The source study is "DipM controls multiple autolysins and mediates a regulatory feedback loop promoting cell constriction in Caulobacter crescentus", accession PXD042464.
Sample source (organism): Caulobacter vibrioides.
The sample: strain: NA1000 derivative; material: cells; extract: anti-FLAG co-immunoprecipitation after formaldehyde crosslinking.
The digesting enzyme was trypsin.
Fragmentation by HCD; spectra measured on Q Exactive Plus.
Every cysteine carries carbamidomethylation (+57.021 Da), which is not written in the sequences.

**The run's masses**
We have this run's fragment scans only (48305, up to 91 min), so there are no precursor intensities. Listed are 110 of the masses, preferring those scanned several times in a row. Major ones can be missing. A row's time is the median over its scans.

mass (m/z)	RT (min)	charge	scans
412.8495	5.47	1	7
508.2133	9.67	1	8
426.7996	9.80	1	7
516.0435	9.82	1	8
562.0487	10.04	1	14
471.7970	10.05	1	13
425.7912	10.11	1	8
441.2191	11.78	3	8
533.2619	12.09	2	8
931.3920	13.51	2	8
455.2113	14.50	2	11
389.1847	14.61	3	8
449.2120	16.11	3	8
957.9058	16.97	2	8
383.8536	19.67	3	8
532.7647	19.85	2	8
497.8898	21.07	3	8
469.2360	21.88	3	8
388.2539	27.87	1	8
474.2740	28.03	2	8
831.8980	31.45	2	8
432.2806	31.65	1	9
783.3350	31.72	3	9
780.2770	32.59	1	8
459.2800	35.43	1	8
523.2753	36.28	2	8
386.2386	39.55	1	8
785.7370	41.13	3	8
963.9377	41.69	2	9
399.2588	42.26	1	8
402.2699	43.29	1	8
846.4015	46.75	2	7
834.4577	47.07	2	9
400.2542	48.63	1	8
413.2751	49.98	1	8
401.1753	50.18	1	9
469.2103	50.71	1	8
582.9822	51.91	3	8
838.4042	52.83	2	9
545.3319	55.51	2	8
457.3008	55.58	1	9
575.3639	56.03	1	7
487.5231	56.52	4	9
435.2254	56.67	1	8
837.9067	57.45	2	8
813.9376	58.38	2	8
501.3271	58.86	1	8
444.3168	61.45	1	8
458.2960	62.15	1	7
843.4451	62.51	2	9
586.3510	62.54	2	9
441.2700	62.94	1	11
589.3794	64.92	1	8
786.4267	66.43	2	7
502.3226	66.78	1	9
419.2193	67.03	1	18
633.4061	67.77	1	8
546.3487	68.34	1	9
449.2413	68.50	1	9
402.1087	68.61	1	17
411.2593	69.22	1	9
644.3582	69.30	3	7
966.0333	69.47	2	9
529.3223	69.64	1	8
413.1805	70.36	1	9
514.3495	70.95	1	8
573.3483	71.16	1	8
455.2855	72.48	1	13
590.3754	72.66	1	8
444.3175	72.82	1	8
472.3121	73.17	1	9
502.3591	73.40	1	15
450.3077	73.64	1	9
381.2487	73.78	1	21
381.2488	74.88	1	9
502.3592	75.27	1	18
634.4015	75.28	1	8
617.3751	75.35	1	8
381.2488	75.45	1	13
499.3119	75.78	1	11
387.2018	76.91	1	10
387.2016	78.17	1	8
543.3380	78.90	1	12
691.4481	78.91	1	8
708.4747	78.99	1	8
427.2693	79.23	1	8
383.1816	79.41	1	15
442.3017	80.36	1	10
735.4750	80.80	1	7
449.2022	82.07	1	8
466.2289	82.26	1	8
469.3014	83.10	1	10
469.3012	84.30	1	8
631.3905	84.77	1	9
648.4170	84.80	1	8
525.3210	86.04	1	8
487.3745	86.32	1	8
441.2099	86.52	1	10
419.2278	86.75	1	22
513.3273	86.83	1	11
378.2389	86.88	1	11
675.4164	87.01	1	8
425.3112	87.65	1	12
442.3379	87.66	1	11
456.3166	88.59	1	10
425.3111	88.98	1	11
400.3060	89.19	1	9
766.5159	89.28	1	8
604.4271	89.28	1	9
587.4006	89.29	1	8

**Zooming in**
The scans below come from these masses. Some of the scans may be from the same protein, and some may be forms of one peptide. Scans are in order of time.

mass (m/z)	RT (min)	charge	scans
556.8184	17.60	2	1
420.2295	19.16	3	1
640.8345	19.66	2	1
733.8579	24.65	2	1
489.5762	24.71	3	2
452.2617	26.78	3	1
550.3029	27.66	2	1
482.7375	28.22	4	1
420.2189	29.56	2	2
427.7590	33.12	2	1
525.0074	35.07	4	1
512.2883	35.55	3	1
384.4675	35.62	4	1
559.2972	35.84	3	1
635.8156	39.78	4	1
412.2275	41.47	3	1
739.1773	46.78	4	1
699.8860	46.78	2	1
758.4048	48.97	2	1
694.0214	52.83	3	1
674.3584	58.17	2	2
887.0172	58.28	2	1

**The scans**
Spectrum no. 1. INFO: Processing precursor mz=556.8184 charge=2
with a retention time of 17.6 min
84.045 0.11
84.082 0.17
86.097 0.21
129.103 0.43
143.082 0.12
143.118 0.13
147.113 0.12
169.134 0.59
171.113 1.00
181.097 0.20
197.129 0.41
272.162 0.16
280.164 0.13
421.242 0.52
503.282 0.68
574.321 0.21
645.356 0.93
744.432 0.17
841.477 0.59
Putative IDs: {"VATPVAAPATSK": "99%"}
Labelled peaks:
147.113  y1
503.282  y5
574.321  y6
645.356  y7
744.432  y8
841.477  y9
421.242  y9 2+
171.113  b2
272.162  b3
129.103  y1-H2O
143.118  a2
143.082  internal AA
169.134  internal PV-CO
197.129  internal PV
84.082  immonium K-NH3

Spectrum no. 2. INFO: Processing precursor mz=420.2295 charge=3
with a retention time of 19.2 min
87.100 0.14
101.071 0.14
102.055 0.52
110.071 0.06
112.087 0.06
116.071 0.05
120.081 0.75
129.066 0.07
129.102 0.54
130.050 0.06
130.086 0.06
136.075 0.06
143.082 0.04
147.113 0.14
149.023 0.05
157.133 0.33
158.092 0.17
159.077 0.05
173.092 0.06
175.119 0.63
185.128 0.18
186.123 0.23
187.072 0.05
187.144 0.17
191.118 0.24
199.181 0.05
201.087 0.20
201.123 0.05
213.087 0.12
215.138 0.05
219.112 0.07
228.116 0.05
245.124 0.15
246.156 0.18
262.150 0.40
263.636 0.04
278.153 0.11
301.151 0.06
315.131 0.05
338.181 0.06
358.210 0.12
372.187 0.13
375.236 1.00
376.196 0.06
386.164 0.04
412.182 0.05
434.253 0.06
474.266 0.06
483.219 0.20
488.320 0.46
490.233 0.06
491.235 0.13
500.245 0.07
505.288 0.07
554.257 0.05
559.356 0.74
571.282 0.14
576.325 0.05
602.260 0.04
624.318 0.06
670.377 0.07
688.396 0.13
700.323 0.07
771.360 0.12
Putative IDs: {"GKDAQAEAILSR": "99%"}
Labelled peaks:
175.119  y1
262.150  y2
375.236  y3
488.320  y4
559.356  y5
688.396  y6
186.123  b2
301.151  b3
372.187  b4
500.245  b5
571.282  b6
700.323  b7
771.360  b8
158.092  y1-NH3
245.124  y2-NH3
358.210  y3-NH3
483.219  b5-NH3
554.257  b6-NH3
157.133  internal AI-CO
159.077  internal DA-CO
173.092  internal AE-CO
185.128  internal AI
187.072  internal DA
201.087  internal AE
201.123  internal LS
315.131  internal DAQ
386.164  internal DAQA
101.071  immonium Q
102.055  immonium E
112.087  immonium R-NH3

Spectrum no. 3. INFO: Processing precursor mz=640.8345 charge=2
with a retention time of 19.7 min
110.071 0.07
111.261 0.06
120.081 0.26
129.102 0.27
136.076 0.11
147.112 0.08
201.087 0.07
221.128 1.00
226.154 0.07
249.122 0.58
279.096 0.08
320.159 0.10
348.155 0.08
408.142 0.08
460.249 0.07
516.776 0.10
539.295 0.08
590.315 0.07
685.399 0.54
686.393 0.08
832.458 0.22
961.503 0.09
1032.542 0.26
Putative IDs: {"TFAEFPKNQAK": "99%"}
Labelled peaks:
147.112  y1
460.249  y4
685.399  y6
832.458  y7
961.503  y8
1032.542  y9
516.776  y9 2+
249.122  b2
320.159  b3
129.102  y1-H2O
221.128  a2
201.087  internal AE
226.154  internal PK
348.155  internal FAE
539.295  internal PKNQA
120.081  immonium F

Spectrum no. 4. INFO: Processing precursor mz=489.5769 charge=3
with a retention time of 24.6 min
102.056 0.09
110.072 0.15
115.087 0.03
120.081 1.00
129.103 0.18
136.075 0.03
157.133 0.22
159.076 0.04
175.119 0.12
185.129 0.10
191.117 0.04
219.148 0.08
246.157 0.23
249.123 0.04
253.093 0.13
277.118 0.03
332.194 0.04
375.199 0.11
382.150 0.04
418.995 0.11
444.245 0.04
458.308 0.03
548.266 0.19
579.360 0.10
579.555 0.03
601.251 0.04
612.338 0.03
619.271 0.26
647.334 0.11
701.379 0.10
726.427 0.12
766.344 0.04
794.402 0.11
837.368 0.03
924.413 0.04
Putative IDs: {"KVDTVSAFEDEAR": "99%"}
Labelled peaks:
175.119  y1
246.157  y2
375.199  y3
619.271  y5
766.344  y6
837.368  y7
924.413  y8
444.245  b4
701.379  b7
601.251  y5-H2O
612.338  b6-H2O
159.076  internal SA
249.123  internal FE-CO
277.118  internal FE
102.056  immonium E
120.081  immonium F

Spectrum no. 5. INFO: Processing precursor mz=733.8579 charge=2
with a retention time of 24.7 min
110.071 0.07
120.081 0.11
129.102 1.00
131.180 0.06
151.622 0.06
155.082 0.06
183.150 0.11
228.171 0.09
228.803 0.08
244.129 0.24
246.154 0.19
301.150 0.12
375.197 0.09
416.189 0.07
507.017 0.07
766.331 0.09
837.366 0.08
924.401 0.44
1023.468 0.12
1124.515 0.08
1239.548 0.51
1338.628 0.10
The same neutral mass as scan 4, in a different charge state and at about the same time. Recurring here: scan 4's y2, y3, y6, y7 and y8.
Putative IDs: {"KVDTVSAFEDEAR": "99%"}
Labelled peaks:
246.154  y2
375.197  y3
766.331  y6
837.366  y7
924.401  y8
1023.468  y9
1124.515  y10
1239.548  y11
228.171  b2
120.081  immonium F

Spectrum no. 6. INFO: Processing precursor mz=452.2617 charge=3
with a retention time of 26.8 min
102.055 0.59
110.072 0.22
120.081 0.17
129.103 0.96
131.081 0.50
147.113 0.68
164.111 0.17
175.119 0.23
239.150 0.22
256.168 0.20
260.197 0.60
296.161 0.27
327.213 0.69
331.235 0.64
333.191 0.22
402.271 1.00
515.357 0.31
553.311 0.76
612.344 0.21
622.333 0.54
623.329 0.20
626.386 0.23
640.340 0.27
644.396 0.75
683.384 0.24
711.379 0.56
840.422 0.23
Putative IDs: {"VRAPESAEIAALK": "99%"}
Labelled peaks:
147.113  y1
260.197  y2
331.235  y3
402.271  y4
515.357  y5
644.396  y6
327.213  b3
164.111  b3 2+
553.311  b5
640.340  b6
711.379  b7
840.422  b8
129.103  y1-H2O
626.386  y6-H2O
239.150  b2-NH3
120.081  b2-NH3 2+
622.333  b6-H2O
612.344  a6
683.384  a7
256.168  internal IAA
102.055  immonium E

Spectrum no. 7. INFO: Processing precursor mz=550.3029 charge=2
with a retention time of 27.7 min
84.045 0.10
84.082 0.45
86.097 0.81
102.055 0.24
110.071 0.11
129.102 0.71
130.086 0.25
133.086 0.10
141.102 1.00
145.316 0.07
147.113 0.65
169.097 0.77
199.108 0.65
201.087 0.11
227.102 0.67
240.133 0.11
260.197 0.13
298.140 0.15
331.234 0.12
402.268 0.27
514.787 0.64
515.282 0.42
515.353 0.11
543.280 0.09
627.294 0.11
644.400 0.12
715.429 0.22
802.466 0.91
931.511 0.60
Against scan 6, the neutral mass is about 255.17 Da lighter. The peaks in common include scan 6's y1, y2, y3, y4, y5 and y6. Moved by the same mass: scan 6's b5 to 298.140 (b3 here).
Putative IDs: {"APESAEIAALK": "99%"}
Labelled peaks:
147.113  y1
260.197  y2
331.234  y3
402.268  y4
515.353  y5
644.400  y6
715.429  y7
802.466  y8
931.511  y9
514.787  y10 2+
169.097  b2
298.140  b3
129.102  y1-H2O
130.086  y1-NH3
141.102  a2
199.108  internal PE-CO
201.087  internal AE
227.102  internal PE
627.294  internal PESAEI
84.045  immonium E-H2O
84.082  immonium K-NH3
86.097  immonium L/I
102.055  immonium E

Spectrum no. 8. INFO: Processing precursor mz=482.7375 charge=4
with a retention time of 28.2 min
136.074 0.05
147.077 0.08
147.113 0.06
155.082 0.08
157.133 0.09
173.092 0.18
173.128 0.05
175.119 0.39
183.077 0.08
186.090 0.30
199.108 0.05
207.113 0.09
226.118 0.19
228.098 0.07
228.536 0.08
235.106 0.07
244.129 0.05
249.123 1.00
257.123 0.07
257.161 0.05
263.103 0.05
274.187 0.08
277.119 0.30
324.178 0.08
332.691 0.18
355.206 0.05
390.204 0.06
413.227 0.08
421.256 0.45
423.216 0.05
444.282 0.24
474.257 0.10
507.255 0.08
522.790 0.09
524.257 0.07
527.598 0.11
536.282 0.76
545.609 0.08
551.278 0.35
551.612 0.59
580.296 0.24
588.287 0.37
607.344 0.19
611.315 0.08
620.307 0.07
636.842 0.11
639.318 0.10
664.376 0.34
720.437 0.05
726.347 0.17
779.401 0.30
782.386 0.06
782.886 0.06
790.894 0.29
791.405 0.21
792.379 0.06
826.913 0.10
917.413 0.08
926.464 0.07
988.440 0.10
Putative IDs: {"FEAGQRPESFDKDFVR": "99%"}
Labelled peaks:
175.119  y1
274.187  y2
421.256  y3
536.282  y4
664.376  y5
332.691  y5 2+
779.401  y6
390.204  y6 2+
926.464  y7
507.255  y8 2+
620.307  y10 2+
790.894  y13 2+
527.598  y13 3+
551.278  y14 3+
277.119  b2
257.161  y2-NH3
324.178  y5-NH3 2+
782.386  y13-NH3 2+
249.123  a2
207.113  internal SF-CO
235.106  internal SF
244.129  internal DK
257.123  internal AGQ
263.103  internal FD
413.227  internal AGQR
551.612  y14 3+ 13C
782.886  y13-NH3 2+ 13C

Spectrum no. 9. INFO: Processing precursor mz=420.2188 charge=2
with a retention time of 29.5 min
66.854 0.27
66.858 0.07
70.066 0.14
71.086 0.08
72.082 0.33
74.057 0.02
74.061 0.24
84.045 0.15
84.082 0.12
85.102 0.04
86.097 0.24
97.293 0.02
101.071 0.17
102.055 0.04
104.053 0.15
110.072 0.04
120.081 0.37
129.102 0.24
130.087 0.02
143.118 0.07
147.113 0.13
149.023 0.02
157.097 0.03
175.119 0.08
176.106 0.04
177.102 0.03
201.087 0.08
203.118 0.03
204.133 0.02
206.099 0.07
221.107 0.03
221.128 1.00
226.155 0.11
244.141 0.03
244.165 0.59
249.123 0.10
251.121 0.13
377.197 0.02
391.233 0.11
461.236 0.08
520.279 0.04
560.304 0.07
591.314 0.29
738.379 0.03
Against scan 3, the neutral mass is about 441.23 Da lighter. The peaks in common include that scan's b2 and y1. Moved by the same mass: that scan's y6 to 244.165 (y2 here), y7 to 391.233 (y3 here), y8 to 520.279 (y4 here), y9 to 591.314 (y5 here).
Putative IDs: {"TFAEFPK": "99%"}
Labelled peaks:
147.113  y1
244.165  y2
391.233  y3
520.279  y4
591.314  y5
738.379  y6
249.123  b2
129.102  y1-H2O
130.087  y1-NH3
226.155  y2-H2O
74.061  a1
221.128  a2
201.087  internal AE
70.066  immonium P
84.045  immonium E-H2O
84.082  immonium K-NH3
102.055  immonium E
120.081  immonium F

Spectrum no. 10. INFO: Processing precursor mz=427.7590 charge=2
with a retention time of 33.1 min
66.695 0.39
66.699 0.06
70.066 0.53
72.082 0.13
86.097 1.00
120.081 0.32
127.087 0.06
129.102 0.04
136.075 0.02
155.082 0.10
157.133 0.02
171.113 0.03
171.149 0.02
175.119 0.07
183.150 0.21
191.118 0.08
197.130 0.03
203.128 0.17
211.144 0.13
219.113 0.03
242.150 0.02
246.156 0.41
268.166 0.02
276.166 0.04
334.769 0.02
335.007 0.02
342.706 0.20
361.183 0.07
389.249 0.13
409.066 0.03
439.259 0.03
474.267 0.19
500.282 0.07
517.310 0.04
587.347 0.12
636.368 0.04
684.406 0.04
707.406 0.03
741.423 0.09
Putative IDs: {"LGPLLDAR": "99%"}
Labelled peaks:
175.119  y1
246.156  y2
361.183  y3
474.267  y4
587.347  y5
684.406  y6
342.706  y6 2+
741.423  y7
171.113  b2
268.166  b3
127.087  internal GP-CO
155.082  internal GP
183.150  internal PL-CO
211.144  internal PL
70.066  immonium P
86.097  immonium L/I

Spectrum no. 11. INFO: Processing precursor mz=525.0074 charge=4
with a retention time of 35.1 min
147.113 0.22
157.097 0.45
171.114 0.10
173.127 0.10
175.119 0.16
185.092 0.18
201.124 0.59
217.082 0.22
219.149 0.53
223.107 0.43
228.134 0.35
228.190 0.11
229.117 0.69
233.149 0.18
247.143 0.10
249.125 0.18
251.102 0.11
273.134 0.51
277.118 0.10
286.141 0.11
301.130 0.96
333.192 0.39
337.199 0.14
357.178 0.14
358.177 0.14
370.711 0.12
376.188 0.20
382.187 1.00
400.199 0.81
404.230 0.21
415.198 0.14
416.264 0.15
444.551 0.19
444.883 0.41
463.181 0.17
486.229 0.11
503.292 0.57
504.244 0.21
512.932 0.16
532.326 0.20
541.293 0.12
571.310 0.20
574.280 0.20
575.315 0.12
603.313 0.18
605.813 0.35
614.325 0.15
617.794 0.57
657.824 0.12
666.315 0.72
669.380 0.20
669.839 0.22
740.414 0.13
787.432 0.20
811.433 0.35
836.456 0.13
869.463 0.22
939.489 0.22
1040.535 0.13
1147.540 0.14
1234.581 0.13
Putative IDs: {"VEFVGAYPSYDEAHKAWK": "99%"}
Labelled peaks:
147.113  y1
333.192  y2
404.230  y3
532.326  y4
669.380  y5
740.414  y6
370.711  y6 2+
869.463  y7
1147.540  y9
574.280  y9 2+
1234.581  y10
617.794  y10 2+
666.315  y11 2+
444.551  y11 3+
229.117  b2
376.188  b3
603.313  b6
358.177  b3-H2O
201.124  a2
575.315  a6
228.134  internal VGA
337.199  internal AHK
463.181  internal PSYD

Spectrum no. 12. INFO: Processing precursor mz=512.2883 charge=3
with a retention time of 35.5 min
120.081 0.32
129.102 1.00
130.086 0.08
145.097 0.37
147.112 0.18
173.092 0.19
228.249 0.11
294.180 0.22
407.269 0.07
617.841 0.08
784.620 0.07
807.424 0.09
Putative IDs: {"TAKDALKDADVLFK": "90%"}
Labelled peaks:
147.112  y1
294.180  y2
407.269  y3
807.424  y7
617.841  y11 2+
173.092  b2
129.102  y1-H2O
130.086  y1-NH3
145.097  a2
120.081  immonium F

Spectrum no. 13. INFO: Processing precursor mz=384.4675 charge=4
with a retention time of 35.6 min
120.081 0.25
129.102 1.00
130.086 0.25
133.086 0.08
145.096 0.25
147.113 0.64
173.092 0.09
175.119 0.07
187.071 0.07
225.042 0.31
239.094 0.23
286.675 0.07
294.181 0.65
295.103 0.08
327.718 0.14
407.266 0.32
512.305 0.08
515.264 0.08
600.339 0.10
Same neutral mass as scan 12, at another charge and at about the same time. The peaks in common include that scan's b2, y1, y2 and y3.
Putative IDs: {"TAKDALKDADVLFK": "90%"}
Labelled peaks:
147.113  y1
294.181  y2
407.266  y3
173.092  b2
600.339  b6
515.264  b10 2+
129.102  y1-H2O
130.086  y1-NH3
145.096  a2
187.071  internal DA
120.081  immonium F

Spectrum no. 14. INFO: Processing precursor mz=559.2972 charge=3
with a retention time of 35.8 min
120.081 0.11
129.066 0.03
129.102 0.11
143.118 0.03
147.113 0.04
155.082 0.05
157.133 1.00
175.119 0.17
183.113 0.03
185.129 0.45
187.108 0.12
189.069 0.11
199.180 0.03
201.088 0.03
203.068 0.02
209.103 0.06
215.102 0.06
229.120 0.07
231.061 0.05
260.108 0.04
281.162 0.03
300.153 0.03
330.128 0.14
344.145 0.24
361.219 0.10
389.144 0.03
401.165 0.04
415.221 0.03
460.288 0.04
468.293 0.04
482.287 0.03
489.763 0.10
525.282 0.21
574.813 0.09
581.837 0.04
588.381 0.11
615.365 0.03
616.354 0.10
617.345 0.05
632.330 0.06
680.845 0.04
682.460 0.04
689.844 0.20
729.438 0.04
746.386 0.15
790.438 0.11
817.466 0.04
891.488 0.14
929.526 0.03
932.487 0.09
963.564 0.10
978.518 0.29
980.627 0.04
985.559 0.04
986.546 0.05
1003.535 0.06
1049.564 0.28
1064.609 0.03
Putative IDs: {"ALLDDVASTSDKVSVR": "90%"}
Labelled peaks:
175.119  y1
361.219  y3
460.288  y4
588.381  y5
790.438  y7
891.488  y8
978.518  y9
489.763  y9 2+
1049.564  y10
525.282  y10 2+
574.813  y11 2+
632.330  y12 2+
689.844  y13 2+
746.386  y14 2+
185.129  b2
157.133  a2
187.108  internal VS
203.068  internal SD
215.102  internal DV
229.120  internal LD
231.061  internal DD
330.128  internal DDV
344.145  internal LDD
401.165  internal DDVA

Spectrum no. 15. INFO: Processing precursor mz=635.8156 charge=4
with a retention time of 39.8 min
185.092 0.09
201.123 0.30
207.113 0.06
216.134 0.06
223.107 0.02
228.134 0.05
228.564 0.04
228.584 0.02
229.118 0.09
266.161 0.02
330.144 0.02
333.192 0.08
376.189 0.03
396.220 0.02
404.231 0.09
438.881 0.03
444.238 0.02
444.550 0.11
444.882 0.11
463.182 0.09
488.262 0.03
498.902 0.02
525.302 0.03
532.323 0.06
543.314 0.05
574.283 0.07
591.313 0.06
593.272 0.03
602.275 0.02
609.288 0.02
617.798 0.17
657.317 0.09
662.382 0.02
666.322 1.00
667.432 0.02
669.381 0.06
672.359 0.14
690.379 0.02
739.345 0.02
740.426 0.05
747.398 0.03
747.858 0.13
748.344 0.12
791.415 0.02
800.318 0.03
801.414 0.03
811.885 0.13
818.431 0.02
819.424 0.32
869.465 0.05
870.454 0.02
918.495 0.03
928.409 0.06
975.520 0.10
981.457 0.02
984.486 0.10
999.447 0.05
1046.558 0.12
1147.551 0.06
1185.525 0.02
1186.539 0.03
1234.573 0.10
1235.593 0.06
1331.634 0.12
Compared with scan 11, this peptide measures about 443.23 Da heavier. The peaks in common include scan 11's y6, y7, y9, y9 2+, y10, y10 2+, y11 2+ and y11 3+. Shifted by that mass: that scan's b2 to 672.359 (b6 here), b3 to 819.424 (b7 here), b6 to 1046.558 (b10 here).
Putative IDs: {"DLSKVEFVGAYPSYDEAHKAWK": "99%"}
Labelled peaks:
333.192  y2
404.231  y3
532.323  y4
669.381  y5
740.426  y6
869.465  y7
984.486  y8
1147.551  y9
574.283  y9 2+
1234.573  y10
617.798  y10 2+
1331.634  y11
666.322  y11 2+
444.550  y11 3+
747.858  y12 2+
498.902  y12 3+
811.885  y14 2+
229.118  b2
444.238  b4
543.314  b5
672.359  b6
819.424  b7
918.495  b8
975.520  b9
488.262  b9 2+
1046.558  b10
609.288  y10-NH3 2+
657.317  y11-H2O 2+
739.345  y12-NH3 2+
525.302  b5-H2O
801.414  b7-H2O
201.123  a2
185.092  internal PS
216.134  internal SK
228.134  internal VGA
266.161  internal HK
376.189  internal VEF
463.182  internal PSYD
444.882  y11 3+ 13C

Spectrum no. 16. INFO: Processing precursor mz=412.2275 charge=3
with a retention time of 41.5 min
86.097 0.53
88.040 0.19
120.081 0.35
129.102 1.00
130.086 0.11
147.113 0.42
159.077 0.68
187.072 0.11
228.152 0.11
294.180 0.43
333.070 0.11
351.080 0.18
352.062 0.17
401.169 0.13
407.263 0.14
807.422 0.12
Against scan 13, the neutral mass is about 300.18 Da lighter. Shared peaks include scan 13's y1, y2 and y3.
Putative IDs: {"DALKDADVLFK": "99%"}
Labelled peaks:
147.113  y1
294.180  y2
407.263  y3
807.422  y7
187.072  b2
129.102  y1-H2O
130.086  y1-NH3
88.040  a1
159.077  a2
401.169  internal DADV
86.097  immonium L/I
120.081  immonium F

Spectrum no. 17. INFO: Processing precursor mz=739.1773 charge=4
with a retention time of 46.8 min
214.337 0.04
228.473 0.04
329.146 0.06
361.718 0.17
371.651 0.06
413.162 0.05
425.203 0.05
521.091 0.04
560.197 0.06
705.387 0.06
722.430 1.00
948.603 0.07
Putative IDs: {"QAELVSSHIAKQDIVITTALIPGRPAPK": "60%", "something else": "40%"}
Labelled peaks:
722.430  y7
361.718  y7 2+
948.603  y9
329.146  b3
425.203  b4-NH3

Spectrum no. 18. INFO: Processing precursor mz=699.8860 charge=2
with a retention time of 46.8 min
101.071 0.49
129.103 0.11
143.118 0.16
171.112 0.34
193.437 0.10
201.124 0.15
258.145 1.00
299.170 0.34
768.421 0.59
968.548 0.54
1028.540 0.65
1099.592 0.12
Putative IDs: {"SLGLPYPGGPALEK": "90%"}
Labelled peaks:
768.421  y8
1028.540  y10
201.124  b2
258.145  b3
129.103  y1-H2O
143.118  internal LG-CO
171.112  internal LG

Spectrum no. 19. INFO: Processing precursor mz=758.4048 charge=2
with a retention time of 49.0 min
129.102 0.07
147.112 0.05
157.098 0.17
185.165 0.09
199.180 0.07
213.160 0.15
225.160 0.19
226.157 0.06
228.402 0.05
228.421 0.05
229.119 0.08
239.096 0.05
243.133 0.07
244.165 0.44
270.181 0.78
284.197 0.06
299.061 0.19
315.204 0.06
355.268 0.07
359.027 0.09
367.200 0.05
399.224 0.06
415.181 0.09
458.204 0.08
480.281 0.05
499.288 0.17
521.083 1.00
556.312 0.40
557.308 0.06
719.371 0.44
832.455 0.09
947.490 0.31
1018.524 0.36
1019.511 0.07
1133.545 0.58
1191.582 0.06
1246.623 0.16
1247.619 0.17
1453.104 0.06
Putative IDs: {"VGLLDADIYGPSAPK": "99%"}
Labelled peaks:
147.112  y1
244.165  y2
315.204  y3
499.288  y5
556.312  y6
719.371  y7
832.455  y8
947.490  y9
1018.524  y10
1133.545  y11
1246.623  y12
157.098  b2
270.181  b3
480.281  b5-H2O
129.102  a2
229.119  internal LD
284.197  internal GLL
399.224  internal GLLD
415.181  internal LDAD
1247.619  y12 13C

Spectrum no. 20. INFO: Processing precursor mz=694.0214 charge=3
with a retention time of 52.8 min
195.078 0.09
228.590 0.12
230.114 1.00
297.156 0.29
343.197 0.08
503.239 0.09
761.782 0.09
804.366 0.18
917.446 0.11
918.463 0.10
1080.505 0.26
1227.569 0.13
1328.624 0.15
Putative IDs: {"TQILPAQTFYLAEEYHR": "90%"}
Labelled peaks:
804.366  y6
917.446  y7
1080.505  y8
1227.569  y9
1328.624  y10
230.114  b2
343.197  b3
297.156  internal PAQ

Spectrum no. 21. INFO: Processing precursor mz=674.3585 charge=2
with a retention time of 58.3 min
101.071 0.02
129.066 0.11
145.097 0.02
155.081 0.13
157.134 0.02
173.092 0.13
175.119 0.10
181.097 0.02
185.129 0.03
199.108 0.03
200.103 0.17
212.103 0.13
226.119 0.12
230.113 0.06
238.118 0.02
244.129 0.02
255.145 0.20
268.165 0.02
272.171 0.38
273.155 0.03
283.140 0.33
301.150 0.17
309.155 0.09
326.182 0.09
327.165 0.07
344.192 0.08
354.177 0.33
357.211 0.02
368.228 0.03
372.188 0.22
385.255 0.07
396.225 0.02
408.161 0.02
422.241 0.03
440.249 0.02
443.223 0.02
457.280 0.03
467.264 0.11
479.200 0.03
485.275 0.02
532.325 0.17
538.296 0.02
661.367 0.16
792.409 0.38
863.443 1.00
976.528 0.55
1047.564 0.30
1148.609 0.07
Putative IDs: {"AGATAIAMEFIPR": "99%"}
Labelled peaks:
175.119  y1
272.171  y2
385.255  y3
532.325  y4
661.367  y5
792.409  y6
863.443  y7
976.528  y8
1047.564  y9
1148.609  y10
129.066  b2
200.103  b3
301.150  b4
372.188  b5
485.275  b6
255.145  y2-NH3
368.228  y3-NH3
283.140  b4-H2O
354.177  b5-H2O
467.264  b6-H2O
538.296  b7-H2O
101.071  a2
273.155  a4
344.192  a5
457.280  a6
145.097  internal AT-CO
155.081  internal AT-H2O
157.134  internal AI-CO
173.092  internal AT
185.129  internal AI
212.103  internal GAT-H2O
226.119  internal ATA-H2O
230.113  internal GAT
244.129  internal ATA
357.211  internal ATAI
408.161  internal MEF

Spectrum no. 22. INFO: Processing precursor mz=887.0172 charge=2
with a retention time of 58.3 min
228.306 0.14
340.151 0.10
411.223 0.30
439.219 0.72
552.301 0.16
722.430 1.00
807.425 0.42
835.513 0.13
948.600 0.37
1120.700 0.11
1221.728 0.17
Putative IDs: {"[-17.0265]-QDIVITTALIPGRPAPK": "90%"}
Labelled peaks:
722.430  y7
835.513  y8
948.600  y9
1221.728  y12
340.151  b3
439.219  b4
552.301  b5
807.425  b8-H2O
411.223  a4

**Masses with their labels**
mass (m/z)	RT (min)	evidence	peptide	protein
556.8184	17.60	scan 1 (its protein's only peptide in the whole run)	VATPVAAPATSK	DUF3617 domain-containing protein (A0A0H3C5D3) (rests on one peptide)
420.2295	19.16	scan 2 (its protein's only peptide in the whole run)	GKDAQAEAILSR	Glucose/fructose transport protein (A0A0H3C6H3) (rests on one peptide)
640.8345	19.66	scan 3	TFAEFPKNQAK	NTF2 superfamily protein (A0A0H3C8T1)
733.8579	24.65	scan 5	KVDTVSAFEDEAR	Gluconate kinase (A0A0H3C6T3)
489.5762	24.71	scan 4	KVDTVSAFEDEAR	Gluconate kinase (A0A0H3C6T3)
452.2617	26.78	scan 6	VRAPESAEIAALK	NAD(P) transhydrogenase subunit alpha part 1 (A0A0H3CC88)
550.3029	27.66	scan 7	APESAEIAALK	NAD(P) transhydrogenase subunit alpha part 1 (A0A0H3CC88)
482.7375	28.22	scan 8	FEAGQRPESFDKDFVR	purC2
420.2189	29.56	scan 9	TFAEFPK	NTF2 superfamily protein (A0A0H3C8T1)
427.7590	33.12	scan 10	LGPLLDAR	Gluconate kinase (A0A0H3C6T3)
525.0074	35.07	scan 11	VEFVGAYPSYDEAHKAWK	Inositol monophosphatase (A0A0H3C6H7)
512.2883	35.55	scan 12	TAKDALKDADVLFK	NAD(P) transhydrogenase subunit alpha part 1 (A0A0H3CC88)
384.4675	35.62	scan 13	TAKDALKDADVLFK	NAD(P) transhydrogenase subunit alpha part 1 (A0A0H3CC88)
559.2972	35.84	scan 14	ALLDDVASTSDKVSVR	Thioredoxin reductase (A0A0H3CAI8)
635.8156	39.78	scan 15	DLSKVEFVGAYPSYDEAHKAWK	Inositol monophosphatase (A0A0H3C6H7)
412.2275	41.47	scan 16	DALKDADVLFK	NAD(P) transhydrogenase subunit alpha part 1 (A0A0H3CC88)
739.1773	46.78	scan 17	QAELVSSHIAKQDIVITTALIPGRPAPK (uncertain)	NAD(P) transhydrogenase subunit alpha part 1 (A0A0H3CC88), if the peptide is right
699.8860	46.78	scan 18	SLGLPYPGGPALEK	tsaD
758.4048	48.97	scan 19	VGLLDADIYGPSAPK	Iron-sulfur cluster carrier protein (A0A0H3CBE0)
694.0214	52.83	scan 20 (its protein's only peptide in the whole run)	TQILPAQTFYLAEEYHR	msrA2 (rests on one peptide)
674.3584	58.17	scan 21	AGATAIAMEFIPR	NAD(P) transhydrogenase subunit alpha part 1 (A0A0H3CC88)
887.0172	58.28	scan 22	[-17.0265]-QDIVITTALIPGRPAPK	NAD(P) transhydrogenase subunit alpha part 1 (A0A0H3CC88)

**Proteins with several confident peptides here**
- Scans 3 and 9: 2 peptides of NTF2 superfamily protein (CCNA_02028, A0A0H3C8T1). These scans cover residues 54-64 of its 110 residues.
- Scans 4, 5 and 10: 2 peptides of Gluconate kinase (CCNA_00968, A0A0H3C6T3). These scans cover residues 191-198 and 480-492 of its 499 residues.
- Scans 6, 7, 12, 13, 16, 21 and 22: 6 peptides of NAD(P) transhydrogenase subunit alpha part 1 (CCNA_03414, A0A0H3CC88). These scans cover residues 63-89, 113-125 and 256-272 of its 380 residues. Scan 17 may belong here too.
- Scans 11 and 15: 2 peptides of Inositol monophosphatase (CCNA_00309, A0A0H3C6H7). These scans cover residues 28-49 of its 77 residues.